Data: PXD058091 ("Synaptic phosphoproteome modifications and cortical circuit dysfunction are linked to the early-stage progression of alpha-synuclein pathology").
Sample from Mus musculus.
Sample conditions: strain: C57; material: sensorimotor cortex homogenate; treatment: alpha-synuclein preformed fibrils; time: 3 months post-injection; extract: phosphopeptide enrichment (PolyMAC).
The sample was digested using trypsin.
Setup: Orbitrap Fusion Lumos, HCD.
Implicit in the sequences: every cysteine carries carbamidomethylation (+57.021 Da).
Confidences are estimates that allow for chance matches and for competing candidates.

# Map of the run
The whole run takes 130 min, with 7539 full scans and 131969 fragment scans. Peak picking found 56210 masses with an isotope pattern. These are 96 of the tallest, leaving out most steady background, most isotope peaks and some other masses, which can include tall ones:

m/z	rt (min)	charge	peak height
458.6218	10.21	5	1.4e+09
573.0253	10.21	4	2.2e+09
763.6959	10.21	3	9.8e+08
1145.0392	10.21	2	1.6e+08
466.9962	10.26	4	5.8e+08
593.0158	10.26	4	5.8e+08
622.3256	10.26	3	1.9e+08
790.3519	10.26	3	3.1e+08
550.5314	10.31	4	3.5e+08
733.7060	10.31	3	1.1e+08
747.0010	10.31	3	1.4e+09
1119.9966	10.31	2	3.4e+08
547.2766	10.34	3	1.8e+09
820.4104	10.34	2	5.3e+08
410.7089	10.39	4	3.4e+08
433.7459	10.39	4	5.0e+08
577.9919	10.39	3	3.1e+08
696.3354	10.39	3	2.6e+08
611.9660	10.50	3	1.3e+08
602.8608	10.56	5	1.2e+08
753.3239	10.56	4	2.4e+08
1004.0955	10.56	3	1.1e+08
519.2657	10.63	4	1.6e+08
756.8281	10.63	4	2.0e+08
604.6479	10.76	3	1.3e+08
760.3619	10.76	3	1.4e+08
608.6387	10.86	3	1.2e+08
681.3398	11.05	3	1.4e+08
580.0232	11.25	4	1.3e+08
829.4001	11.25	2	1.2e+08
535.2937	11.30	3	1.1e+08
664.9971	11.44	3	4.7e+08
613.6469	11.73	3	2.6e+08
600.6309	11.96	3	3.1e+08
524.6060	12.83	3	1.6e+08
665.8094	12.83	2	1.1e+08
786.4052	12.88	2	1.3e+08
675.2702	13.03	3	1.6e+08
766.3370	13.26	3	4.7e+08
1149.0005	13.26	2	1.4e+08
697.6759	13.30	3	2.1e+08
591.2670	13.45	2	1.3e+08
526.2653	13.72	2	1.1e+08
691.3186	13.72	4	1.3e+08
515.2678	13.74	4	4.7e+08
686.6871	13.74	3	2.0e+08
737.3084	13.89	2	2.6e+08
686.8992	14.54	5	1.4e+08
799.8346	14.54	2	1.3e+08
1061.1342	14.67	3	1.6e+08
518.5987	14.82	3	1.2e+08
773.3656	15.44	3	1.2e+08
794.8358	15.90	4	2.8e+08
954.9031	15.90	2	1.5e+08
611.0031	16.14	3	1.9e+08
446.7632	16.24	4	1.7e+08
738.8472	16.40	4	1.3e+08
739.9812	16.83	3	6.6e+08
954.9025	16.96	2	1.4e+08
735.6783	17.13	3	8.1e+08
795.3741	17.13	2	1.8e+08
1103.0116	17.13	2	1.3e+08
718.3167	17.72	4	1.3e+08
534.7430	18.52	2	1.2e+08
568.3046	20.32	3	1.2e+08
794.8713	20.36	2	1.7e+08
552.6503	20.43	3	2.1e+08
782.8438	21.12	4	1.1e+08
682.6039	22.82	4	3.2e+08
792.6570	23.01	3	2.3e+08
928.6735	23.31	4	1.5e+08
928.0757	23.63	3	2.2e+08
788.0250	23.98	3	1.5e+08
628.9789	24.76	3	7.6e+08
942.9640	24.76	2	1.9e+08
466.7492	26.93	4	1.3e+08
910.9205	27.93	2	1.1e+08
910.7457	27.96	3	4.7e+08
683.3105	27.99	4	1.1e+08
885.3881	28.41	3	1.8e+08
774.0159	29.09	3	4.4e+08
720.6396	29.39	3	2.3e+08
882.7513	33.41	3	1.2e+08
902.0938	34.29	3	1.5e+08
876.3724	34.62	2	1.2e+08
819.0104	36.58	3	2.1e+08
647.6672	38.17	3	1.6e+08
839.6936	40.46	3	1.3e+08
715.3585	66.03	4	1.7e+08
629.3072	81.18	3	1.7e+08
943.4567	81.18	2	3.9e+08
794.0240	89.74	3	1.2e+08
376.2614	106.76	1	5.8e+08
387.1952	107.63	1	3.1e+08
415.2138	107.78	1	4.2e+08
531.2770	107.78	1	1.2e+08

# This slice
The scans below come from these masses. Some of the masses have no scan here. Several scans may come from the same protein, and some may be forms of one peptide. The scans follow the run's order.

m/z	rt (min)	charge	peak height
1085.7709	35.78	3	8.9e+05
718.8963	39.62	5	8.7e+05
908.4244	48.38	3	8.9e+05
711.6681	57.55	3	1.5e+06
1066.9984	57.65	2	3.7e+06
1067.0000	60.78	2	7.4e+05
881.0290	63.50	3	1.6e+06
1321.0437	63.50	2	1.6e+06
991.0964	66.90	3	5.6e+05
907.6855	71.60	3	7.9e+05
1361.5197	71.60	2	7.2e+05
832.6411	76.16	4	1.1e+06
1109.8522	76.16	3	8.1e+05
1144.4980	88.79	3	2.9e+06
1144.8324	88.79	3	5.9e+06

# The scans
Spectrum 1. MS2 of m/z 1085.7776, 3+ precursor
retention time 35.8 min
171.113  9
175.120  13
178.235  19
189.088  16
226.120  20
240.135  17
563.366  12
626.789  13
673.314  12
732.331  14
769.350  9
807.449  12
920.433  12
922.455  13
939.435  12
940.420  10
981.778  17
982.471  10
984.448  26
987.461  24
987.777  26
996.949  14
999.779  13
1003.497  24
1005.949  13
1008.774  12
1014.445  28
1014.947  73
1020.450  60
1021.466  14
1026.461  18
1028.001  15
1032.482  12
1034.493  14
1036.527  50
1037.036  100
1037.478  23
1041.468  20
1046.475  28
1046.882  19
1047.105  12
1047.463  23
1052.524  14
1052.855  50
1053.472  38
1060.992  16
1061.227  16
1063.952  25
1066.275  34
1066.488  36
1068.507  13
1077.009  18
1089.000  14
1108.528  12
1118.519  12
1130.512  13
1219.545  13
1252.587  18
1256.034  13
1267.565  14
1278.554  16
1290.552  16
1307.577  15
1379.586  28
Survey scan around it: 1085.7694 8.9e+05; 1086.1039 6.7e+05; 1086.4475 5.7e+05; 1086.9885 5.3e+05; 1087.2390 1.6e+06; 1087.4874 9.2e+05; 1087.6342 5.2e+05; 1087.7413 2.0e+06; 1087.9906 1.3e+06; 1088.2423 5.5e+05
Plausible peptides:
1) TSIGS[+79.9663]S[+79.9663]SSEEYKQEDSQGSGEDEDFIRK [less likely]
2) TSIGS[+79.9663]SS[+79.9663]SEEYKQEDSQGSGEDEDFIRK [less likely]
3) TSIGS[+79.9663]SSS[+79.9663]EEYKQEDSQGSGEDEDFIRK [less likely]
4) TSIGSS[+79.9663]S[+79.9663]SEEYKQEDSQGSGEDEDFIRK [less likely]
The peaks do not settle the modification site.
Assignments for the leading candidate: 984.448 is y17^2+; 1252.587 is y11; 189.088 is b2; 1034.493 is y8-17; 922.455 is y7; 626.789 is y11^2+; 1130.512 is y19^2+; 807.449 is y6; 1108.528 is y9; 563.366 is y4

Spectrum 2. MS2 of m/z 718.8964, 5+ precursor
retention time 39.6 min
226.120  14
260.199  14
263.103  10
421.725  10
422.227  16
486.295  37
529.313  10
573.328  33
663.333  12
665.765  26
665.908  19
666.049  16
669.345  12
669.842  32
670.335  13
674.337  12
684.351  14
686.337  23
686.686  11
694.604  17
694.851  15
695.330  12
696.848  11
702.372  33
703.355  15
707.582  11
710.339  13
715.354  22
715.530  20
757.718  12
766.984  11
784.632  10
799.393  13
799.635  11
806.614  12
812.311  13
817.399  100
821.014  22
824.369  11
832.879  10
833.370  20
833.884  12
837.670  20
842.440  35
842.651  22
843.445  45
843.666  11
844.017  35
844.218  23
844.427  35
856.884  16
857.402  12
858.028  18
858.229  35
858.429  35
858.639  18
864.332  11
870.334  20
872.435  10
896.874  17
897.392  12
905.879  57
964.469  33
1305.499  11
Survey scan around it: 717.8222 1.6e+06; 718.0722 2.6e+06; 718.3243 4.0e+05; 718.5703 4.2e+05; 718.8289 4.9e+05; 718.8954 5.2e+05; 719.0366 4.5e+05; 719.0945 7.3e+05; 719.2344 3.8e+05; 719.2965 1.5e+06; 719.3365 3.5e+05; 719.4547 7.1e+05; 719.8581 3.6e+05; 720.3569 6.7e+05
Plausible peptides:
1) S[+79.9663]STSFDDDAGRRHSWHDEDDETFDESPELK [less likely]
2) SS[+79.9663]TSFDDDAGRRHSWHDEDDETFDESPELK [less likely]
3) SSTS[+79.9663]FDDDAGRRHSWHDEDDETFDESPELK [less likely]
4) SSTSFDDDAGRRHS[+79.9663]WHDEDDETFDESPELK [less likely]
The peaks do not settle the modification site.
Assignments for the leading candidate: 817.399 is y7; 486.295 is y4; 573.328 is y5; 964.469 is y8; 702.372 is y6; 842.651 is b21^3+; 260.199 is y2; 799.393 is y7-18; 799.635 is b20^3+

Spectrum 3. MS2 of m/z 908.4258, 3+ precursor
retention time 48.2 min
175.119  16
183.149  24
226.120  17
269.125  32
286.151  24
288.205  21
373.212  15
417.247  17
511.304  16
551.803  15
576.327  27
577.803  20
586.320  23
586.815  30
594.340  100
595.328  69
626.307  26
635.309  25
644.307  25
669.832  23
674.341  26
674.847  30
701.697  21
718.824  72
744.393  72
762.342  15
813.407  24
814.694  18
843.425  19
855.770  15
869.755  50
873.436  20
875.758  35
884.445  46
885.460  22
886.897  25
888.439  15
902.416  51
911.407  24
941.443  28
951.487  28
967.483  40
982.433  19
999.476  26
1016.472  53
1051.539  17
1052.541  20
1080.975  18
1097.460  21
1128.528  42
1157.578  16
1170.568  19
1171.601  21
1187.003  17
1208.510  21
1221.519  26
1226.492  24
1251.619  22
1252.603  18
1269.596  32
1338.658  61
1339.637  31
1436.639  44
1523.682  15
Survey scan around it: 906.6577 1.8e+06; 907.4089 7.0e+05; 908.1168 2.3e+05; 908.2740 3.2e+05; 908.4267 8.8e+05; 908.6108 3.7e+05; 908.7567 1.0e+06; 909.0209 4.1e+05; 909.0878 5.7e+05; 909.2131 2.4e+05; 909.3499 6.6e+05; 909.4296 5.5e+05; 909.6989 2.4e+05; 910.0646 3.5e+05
Plausible peptides:
1) ERPKT[+79.9663]PPSNLSPIEDAS[+79.9663]PTEELR [highly likely]
Assignments: 594.340 is b5-98; 718.824 is y12^2+; 744.393 is y6; 595.328 is b11-98^2+; 1338.658 is y12-98; 1016.472 is y18^2+; 902.416 is precursor-18^3+; 884.445 is y8-98; 1436.639 is y12; 1128.528 is y10-98; 967.483 is y18-98^2+; 875.758 is precursor-98^3+; 269.125 is b2-17; 1269.596 is b11-18; 941.443 is b17-98^2+; 999.476 is y9-98; 635.309 is b11-18^2+; 644.307 is b11^2+; 1226.492 is y10; 813.407 is y7-98; 911.407 is y7; 286.151 is b2; 669.832 is y12-98^2+; 1208.510 is y10-18; 1097.460 is y9; 288.205 is y2; 1170.568 is y21-98^2+; 982.433 is y8; 1080.975 is b19-17^2+; 417.247 is y3; 175.119 is y1; 511.304 is b4; 1523.682 is y13; 762.342 is y13^2+; 551.803 is b10-98^2+

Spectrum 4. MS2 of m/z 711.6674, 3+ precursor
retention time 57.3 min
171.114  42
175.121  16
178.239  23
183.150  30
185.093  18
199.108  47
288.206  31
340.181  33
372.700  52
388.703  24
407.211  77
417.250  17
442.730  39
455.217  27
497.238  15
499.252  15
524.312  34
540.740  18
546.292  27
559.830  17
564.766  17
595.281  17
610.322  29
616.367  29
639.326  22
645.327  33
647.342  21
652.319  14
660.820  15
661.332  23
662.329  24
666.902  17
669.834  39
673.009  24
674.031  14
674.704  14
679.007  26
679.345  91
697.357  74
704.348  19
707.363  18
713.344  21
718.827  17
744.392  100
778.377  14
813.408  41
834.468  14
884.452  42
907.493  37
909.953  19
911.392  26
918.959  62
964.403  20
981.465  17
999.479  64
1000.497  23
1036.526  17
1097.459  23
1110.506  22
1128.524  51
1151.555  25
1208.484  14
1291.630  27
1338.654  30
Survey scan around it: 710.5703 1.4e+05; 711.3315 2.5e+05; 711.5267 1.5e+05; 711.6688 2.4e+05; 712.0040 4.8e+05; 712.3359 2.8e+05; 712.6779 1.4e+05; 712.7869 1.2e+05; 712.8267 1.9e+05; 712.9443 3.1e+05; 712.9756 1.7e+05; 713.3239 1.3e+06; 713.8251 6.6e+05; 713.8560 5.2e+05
Relative to scan 3, this peptide measures about 590.28 Da lighter. Recurring here: scan 3's y1, y2, y3, y6, y7, y9 and y12^2+.
Plausible peptides:
1) TPPSNLSPIEDAS[+79.9663]PTEELR [almost certain]
Assignments: 744.392 is y6; 679.345 is b7-18; 407.211 is y7-98^2+; 697.357 is b7; 999.479 is y9-98; 918.959 is y17-98^2+; 372.700 is y6^2+; 1128.524 is y10-98; 199.108 is b2; 171.114 is a2; 884.452 is y8-98; 813.408 is y7-98; 669.834 is y12-98^2+; 442.730 is y8-98^2+; 907.493 is b9; 288.206 is y2; 1338.654 is y12-98; 610.322 is b6; 455.217 is internal PIED; 1291.630 is b13-98; 546.292 is y4; 911.392 is y7; 679.007 is precursor-98^3+; 1151.555 is b11; 1097.459 is y9; 713.344 is y13-98^2+; 647.342 is y5; 185.093 is internal PS; 1036.526 is b10; 417.250 is y3; 564.766 is y10-98^2+; 718.827 is y12^2+; 175.121 is y1; 497.238 is b5; 499.252 is internal PSNLS; 1208.484 is y10-18

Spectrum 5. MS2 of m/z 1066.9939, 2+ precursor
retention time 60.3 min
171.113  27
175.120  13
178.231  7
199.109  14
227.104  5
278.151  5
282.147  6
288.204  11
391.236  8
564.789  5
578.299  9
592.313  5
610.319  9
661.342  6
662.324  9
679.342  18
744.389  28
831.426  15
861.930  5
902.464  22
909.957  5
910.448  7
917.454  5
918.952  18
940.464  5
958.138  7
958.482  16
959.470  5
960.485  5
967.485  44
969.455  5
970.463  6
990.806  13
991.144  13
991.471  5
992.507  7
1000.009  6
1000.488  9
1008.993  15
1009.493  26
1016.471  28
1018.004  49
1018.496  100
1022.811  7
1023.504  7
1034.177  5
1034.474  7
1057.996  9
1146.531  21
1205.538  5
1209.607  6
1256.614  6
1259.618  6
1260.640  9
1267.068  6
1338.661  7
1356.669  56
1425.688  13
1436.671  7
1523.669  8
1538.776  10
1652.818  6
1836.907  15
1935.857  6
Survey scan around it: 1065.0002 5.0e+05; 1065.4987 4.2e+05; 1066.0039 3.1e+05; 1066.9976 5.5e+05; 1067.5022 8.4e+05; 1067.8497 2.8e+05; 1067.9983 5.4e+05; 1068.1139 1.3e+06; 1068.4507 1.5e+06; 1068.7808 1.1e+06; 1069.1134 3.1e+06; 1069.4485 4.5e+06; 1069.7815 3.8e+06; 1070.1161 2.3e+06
The same neutral mass as scan 4, at another charge, but 3 min later. A modification may sit on another residue here, which would move the fragments between the two sites. Recurring here: that scan's b2, b6, y1, y2 and y6.
Plausible peptides:
1) TPPSNLS[+79.9663]PIEDASPTEELR [almost certain]
Assignments: 1356.669 is y12; 1018.004 is precursor-98^2+; 967.485 is y18-98^2+; 744.389 is y6; 1016.471 is y18^2+; 171.113 is a2; 902.464 is y8; 1146.531 is y10; 918.952 is y17-98^2+; 679.342 is b7-98; 1836.907 is y17-98; 831.426 is y7; 199.109 is b2; 175.120 is y1; 1425.688 is y13-98; 288.204 is y2; 1538.776 is y14-98; 1057.996 is precursor-18^2+; 610.319 is b6; 1523.669 is y13; 1338.661 is y12-18; 1259.618 is y11; 1652.818 is y15-98; 282.147 is internal PPS; 970.463 is b9-18 isotope; 592.313 is b6-18; 278.151 is b3-18; 969.455 is b9-18

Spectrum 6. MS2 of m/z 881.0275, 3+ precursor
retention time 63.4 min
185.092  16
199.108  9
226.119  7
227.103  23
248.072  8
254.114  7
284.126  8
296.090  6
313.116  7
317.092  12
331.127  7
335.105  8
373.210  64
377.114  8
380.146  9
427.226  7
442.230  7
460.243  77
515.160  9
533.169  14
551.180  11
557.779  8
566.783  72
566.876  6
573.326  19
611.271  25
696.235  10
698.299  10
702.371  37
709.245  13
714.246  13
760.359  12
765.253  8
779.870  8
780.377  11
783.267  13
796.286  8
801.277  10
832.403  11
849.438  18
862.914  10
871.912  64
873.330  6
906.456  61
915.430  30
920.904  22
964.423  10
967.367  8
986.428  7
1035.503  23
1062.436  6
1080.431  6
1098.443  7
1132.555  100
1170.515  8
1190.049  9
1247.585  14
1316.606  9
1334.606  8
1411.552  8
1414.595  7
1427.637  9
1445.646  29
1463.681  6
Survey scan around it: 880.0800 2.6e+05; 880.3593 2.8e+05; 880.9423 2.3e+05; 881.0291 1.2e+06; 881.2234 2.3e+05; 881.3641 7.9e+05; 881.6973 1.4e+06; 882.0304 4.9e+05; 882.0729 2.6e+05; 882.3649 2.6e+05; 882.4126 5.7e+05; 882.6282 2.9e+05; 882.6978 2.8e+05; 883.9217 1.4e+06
Plausible peptides:
1) SSCSEYSPSIES[+79.9663]DPEGFEISPEK [almost certain]
Assignments: 1132.555 is y10; 460.243 is y4; 566.783 is y10^2+; 373.210 is y3; 871.912 is y16-98^2+; 906.456 is y8; 702.371 is y6; 915.430 is y17-98^2+; 1445.646 is y13-98; 1035.503 is y9; 227.103 is internal PE; 920.904 is y16^2+; 573.326 is y5; 849.438 is y7; 185.092 is internal SP; 533.169 is b5-18; 1247.585 is y11; 714.246 is b6; 709.245 is internal PSIES[+79.9663]D; 783.267 is b7-18; 317.092 is b3-18; 551.180 is b5; 780.377 is y14-98^2+ isotope; 696.235 is b6-18; 964.423 is y17^2+; 801.277 is b7; 380.146 is internal SEY; 199.108 is internal PE-28; 1316.606 is y12-98; 1411.552 is b13-98; 377.114 is internal CSE; 779.870 is y14-98^2+; 284.126 is internal PEG; 335.105 is b3; 248.072 is internal SC; 557.779 is y10-18^2+; 1414.595 is y12; 1098.443 is b10; 442.230 is y4-18; 1080.431 is b10-18

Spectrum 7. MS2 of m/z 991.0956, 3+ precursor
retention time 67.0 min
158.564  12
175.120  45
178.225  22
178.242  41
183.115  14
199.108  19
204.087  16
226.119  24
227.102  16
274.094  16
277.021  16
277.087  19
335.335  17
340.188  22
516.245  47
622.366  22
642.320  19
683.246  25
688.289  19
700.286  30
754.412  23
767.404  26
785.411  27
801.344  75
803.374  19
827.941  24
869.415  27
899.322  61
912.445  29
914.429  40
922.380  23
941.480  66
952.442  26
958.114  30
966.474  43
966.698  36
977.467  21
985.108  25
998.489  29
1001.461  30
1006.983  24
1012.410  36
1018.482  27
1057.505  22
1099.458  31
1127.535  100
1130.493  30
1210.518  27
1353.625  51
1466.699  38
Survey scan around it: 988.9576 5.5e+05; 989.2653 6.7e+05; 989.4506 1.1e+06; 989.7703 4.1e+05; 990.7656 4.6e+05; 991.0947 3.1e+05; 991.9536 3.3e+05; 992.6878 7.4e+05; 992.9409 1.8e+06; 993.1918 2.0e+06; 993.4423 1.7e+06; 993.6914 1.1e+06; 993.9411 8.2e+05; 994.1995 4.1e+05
Plausible peptides:
1) KTTLYFDEEPELEM[+15.9949]ESLTDS[+79.9663]PEDR as its M+1 isotope [almost certain]
Assignments: 1127.535 is b9; 801.344 is y7-98; 899.322 is y7; 1353.625 is b11; 516.245 is y4; 175.120 is y1; 914.429 is y8-98; 1466.699 is b12; 1012.410 is y8; 1130.493 is y10-98; 700.286 is y6-98; 1001.461 is y9-98; 958.114 is precursor-98^3+; 998.489 is b8; 683.246 is y5; 922.380 is y15^2+; 754.412 is b6; 340.188 is internal PEL; 199.108 is internal EP-28; 277.087 is internal EM[+15.9949]; 227.102 is internal EP

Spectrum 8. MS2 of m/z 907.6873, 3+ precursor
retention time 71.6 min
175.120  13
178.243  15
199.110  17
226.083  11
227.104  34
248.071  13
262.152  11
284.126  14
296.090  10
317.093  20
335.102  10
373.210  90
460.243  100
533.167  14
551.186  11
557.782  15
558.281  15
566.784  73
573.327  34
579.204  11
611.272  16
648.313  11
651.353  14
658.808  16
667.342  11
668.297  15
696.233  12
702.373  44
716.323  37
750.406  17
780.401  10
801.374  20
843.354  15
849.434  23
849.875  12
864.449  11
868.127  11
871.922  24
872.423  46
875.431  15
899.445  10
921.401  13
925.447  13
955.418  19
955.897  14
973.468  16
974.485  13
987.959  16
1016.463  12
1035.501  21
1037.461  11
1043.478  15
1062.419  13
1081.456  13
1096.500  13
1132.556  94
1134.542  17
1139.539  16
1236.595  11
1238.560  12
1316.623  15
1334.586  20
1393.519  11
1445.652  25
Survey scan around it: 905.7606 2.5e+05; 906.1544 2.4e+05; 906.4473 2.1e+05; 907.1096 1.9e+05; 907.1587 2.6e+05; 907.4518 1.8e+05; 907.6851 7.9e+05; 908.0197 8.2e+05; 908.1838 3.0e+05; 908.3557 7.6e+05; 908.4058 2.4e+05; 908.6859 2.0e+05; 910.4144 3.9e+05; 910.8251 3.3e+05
Against scan 6, the neutral mass is about 79.98 Da heavier. Recurring here: scan 6's y3, y4, y5, y6, y7, y9, y10 and y10^2+.
Plausible peptides:
1) SSCSEYS[+79.9663]PSIES[+79.9663]DPEGFEISPEK [about even]
2) SSCSEYS[+79.9663]PS[+79.9663]IESDPEGFEISPEK [about even]
The peaks do not settle the modification site.
Assignments for the leading candidate: 460.243 is y4; 1132.556 is y10; 373.210 is y3; 566.784 is y10^2+; 872.423 is y16-98^2+ isotope; 702.373 is y6; 573.327 is y5; 227.104 is internal PE; 1445.652 is y13-98; 871.922 is y16-98^2+; 849.434 is y7; 1035.501 is y9; 317.093 is b3-18; 955.418 is y17-98^2+; 199.110 is internal PE-28; 658.808 is y12-98^2+; 558.281 is y10-18^2+ isotope; 557.782 is y10-18^2+; 1316.623 is y12-98; 533.167 is b5-18; 284.126 is internal PEG; 248.071 is internal SC; 696.233 is b6-18; 551.186 is b5; 335.102 is b3

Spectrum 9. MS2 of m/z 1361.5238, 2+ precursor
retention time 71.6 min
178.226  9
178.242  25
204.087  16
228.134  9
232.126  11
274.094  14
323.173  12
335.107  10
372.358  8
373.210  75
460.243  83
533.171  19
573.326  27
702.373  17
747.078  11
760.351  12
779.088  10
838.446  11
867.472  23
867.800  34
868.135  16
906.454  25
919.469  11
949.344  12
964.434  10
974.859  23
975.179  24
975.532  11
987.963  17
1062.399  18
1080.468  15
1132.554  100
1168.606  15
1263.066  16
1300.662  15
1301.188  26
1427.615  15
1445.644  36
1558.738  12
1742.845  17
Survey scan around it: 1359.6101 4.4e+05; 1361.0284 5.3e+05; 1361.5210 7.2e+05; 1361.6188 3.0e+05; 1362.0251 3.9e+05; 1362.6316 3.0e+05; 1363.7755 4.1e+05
Plausible peptides:
1) SSCSEYS[+79.9663]PSIES[+79.9663]DPEGFEISPEK as its M+1 isotope [less likely]
2) SSCS[+79.9663]EYSPSIES[+79.9663]DPEGFEISPEK as its M+1 isotope [less likely]
3) SSCSEY[+79.9663]SPSIES[+79.9663]DPEGFEISPEK as its M+1 isotope [less likely]
4) SSCSEYS[+79.9663]PS[+79.9663]IESDPEGFEISPEK as its M+1 isotope [less likely]
The peaks do not settle the modification site.
Assignments for the leading candidate: 1132.554 is y10; 460.243 is y4; 373.210 is y3; 1445.644 is y13-98; 573.326 is y5; 906.454 is y8; 533.171 is b5-18; 702.373 is y6; 1742.845 is y16-98; 1558.738 is y14-98; 335.107 is b3

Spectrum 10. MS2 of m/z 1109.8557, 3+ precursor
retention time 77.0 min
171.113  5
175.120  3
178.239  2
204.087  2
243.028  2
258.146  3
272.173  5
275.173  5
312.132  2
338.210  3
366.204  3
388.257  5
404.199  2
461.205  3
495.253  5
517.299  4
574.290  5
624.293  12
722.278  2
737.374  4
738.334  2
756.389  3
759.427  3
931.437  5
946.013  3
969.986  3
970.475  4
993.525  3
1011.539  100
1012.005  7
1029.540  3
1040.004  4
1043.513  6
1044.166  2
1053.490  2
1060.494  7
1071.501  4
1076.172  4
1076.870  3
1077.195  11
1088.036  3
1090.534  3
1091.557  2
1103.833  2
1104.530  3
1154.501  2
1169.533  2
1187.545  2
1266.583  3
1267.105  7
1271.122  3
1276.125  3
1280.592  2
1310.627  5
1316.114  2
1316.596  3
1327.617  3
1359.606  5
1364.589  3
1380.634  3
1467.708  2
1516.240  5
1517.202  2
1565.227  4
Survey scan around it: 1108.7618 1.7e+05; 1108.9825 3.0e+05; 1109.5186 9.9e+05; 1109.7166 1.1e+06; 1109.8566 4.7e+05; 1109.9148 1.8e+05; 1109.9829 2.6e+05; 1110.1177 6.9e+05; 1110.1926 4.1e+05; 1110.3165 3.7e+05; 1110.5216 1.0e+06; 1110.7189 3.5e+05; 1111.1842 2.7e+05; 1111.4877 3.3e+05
Compared with scan 4, the neutral mass is about 1194.56 Da heavier. Shared peaks include scan 4's y1. Shifted by that mass, divided by the ion's charge: that scan's y6^2+ to 969.986 (y16^2+ here), y12^2+ to 1316.114 (y22^2+ here).
Plausible peptides:
1) TPPSNLSPIEDAS[+79.9663]PTEELRQAAEMEELHR [highly likely]
Assignments: 1077.195 is precursor-98^3+; 1267.105 is y22-98^2+; 1359.606 is y23^2+; 1310.627 is y23-98^2+; 1516.240 is y27-98^2+; 171.113 is a2; 1040.004 is y18-98^2+; 1076.172 is y28^3+; 1565.227 is y27^2+; 969.986 is y16^2+; 175.120 is y1; 1316.114 is y22^2+; 1467.708 is y26-98^2+; 1053.490 is y17^2+; 1103.833 is precursor-18^3+

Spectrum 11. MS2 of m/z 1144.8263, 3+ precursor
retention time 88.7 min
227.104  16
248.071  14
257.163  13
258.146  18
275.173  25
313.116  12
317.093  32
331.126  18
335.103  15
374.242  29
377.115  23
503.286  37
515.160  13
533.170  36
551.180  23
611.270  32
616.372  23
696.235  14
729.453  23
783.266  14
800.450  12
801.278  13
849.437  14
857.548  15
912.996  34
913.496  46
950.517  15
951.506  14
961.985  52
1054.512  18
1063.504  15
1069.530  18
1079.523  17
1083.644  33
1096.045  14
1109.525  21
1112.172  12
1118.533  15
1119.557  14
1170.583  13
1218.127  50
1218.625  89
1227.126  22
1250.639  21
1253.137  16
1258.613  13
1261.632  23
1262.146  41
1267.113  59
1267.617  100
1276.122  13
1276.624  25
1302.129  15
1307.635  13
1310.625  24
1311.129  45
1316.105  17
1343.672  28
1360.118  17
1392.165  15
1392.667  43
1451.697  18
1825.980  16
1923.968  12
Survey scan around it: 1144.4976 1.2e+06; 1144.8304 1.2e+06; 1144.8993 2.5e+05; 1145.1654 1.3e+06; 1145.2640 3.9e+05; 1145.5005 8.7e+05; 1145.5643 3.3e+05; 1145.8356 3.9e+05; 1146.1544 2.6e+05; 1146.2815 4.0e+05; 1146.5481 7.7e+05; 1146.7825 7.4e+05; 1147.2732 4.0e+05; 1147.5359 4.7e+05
Plausible peptides:
1) SSCSEYSPSIES[+79.9663]DPEGFEIS[+79.9663]PEKIIEVQK as its M+1 isotope [almost certain]
Assignments: 1267.617 is y22-98^2+ isotope; 1267.113 is y22-98^2+; 961.985 is y16^2+; 913.496 is y16-98^2+ isotope; 1311.129 is y23-98^2+ isotope; 1392.667 is y24-98^2+ isotope; 503.286 is y4; 533.170 is b5-18; 912.996 is y16-98^2+; 1083.644 is y9; 317.093 is b3-18; 374.242 is y3; 275.173 is y2; 1310.625 is y23-98^2+; 377.115 is internal CSE; 551.180 is b5; 616.372 is y5; 729.453 is y6; 1250.639 is y10; 258.146 is y2-17; 1316.105 is y22^2+; 1118.533 is y19-98^2+; 857.548 is y7; 1392.165 is y24-98^2+; 335.103 is b3; 783.266 is b7-18; 696.235 is b6-18; 257.163 is y2-18; 801.278 is b7

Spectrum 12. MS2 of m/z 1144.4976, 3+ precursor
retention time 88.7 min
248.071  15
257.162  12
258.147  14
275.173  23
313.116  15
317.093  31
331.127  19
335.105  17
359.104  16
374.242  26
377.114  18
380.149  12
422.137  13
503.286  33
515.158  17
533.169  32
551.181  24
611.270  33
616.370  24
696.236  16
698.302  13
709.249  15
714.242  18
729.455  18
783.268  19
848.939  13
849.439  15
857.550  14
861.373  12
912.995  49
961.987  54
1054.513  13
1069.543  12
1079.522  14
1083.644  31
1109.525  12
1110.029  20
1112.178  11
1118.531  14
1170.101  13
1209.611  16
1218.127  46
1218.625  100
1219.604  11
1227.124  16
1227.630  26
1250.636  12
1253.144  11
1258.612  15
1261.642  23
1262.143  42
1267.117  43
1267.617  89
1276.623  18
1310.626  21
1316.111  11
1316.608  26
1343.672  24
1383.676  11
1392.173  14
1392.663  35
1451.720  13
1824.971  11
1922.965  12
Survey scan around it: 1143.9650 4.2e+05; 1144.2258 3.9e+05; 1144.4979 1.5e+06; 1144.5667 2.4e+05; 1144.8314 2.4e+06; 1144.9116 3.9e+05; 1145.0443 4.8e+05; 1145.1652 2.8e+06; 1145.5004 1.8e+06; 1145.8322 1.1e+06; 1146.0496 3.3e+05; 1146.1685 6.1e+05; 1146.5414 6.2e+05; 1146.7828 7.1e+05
Against scan 6, the neutral mass is about 790.41 Da heavier. Shared peaks include scan 6's b3, b5 and b6. Shifted by that mass, divided by the ion's charge: that scan's y4 to 1250.636 (y10 here), y10 to 1922.965 (y16 here), y10^2+ to 961.987 (y16^2+ here), y16^2+ to 1316.111 (y22^2+ here).
Plausible peptides:
1) SSCSEYSPSIES[+79.9663]DPEGFEIS[+79.9663]PEKIIEVQK [almost certain]
Assignments: 1267.617 is y22-98^2+ isotope; 961.987 is y16^2+; 912.995 is y16-98^2+; 1267.117 is y22-98^2+; 1392.663 is y24-98^2+ isotope; 503.286 is y4; 533.169 is b5-18; 317.093 is b3-18; 1083.644 is y9; 1316.608 is y22^2+ isotope; 374.242 is y3; 551.181 is b5; 616.370 is y5; 275.173 is y2; 1310.626 is y23-98^2+; 783.268 is b7-18; 714.242 is b6; 729.455 is y6; 377.114 is internal CSE; 335.105 is b3; 696.236 is b6-18; 359.104 is internal CSE-18; 849.439 is y14^2+ isotope; 709.249 is internal PSIES[+79.9663]D; 248.071 is internal SC; 258.147 is y2-17; 857.550 is y7; 1118.531 is y19-98^2+; 1392.173 is y24-98^2+; 848.939 is y14^2+; 422.137 is b4; 1922.965 is y16; 1250.636 is y10; 257.162 is y2-18; 380.149 is internal SEY; 1316.111 is y22^2+; 1824.971 is y16-98

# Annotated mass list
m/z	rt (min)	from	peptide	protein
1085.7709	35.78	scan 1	TSIGS[+79.9663]S[+79.9663]SSEEYKQEDSQGSGEDEDFIRK (only a guess)	Pclo, if the peptide is right
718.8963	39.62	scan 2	S[+79.9663]STSFDDDAGRRHSWHDEDDETFDESPELK (only a guess)	Pclo, if the peptide is right
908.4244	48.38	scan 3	ERPKT[+79.9663]PPSNLSPIEDAS[+79.9663]PTEELR	Pclo
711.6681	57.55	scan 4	TPPSNLSPIEDAS[+79.9663]PTEELR	Pclo (or a close relative)
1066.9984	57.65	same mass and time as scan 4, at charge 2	TPPSNLSPIEDAS[+79.9663]PTEELR	Pclo (or a close relative)
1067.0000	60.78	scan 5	TPPSNLS[+79.9663]PIEDASPTEELR	Pclo (or a close relative)
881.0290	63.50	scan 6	SSCSEYSPSIES[+79.9663]DPEGFEISPEK	Pclo
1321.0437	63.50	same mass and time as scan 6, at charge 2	SSCSEYSPSIES[+79.9663]DPEGFEISPEK	Pclo
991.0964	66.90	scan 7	KTTLYFDEEPELEM[+15.9949]ESLTDS[+79.9663]PEDR as its M+1 isotope	Pclo
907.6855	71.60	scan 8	SSCSEYS[+79.9663]PSIES[+79.9663]DPEGFEISPEK (site uncertain)	Pclo
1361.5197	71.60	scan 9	SSCSEYS[+79.9663]PSIES[+79.9663]DPEGFEISPEK as its M+1 isotope (only a guess)	Pclo, if the peptide is right
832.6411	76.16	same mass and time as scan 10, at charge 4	TPPSNLSPIEDAS[+79.9663]PTEELRQAAEMEELHR	Pclo (or a close relative)
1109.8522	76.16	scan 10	TPPSNLSPIEDAS[+79.9663]PTEELRQAAEMEELHR	Pclo (or a close relative)
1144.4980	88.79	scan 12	SSCSEYSPSIES[+79.9663]DPEGFEIS[+79.9663]PEKIIEVQK	Pclo
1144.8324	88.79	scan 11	SSCSEYSPSIES[+79.9663]DPEGFEIS[+79.9663]PEKIIEVQK as its M+1 isotope	Pclo

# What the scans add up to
- Scans 3, 4, 5, 6, 7, 8, 10, 11 and 12: 6 peptides of Protein piccolo (Pclo, Q9QYX7). These scans cover residues 1623-1646 and 1756-1817 of its 5068 residues. 2 of the peptides could also come from a close relative. Scans 1, 2 and 9 may belong here too.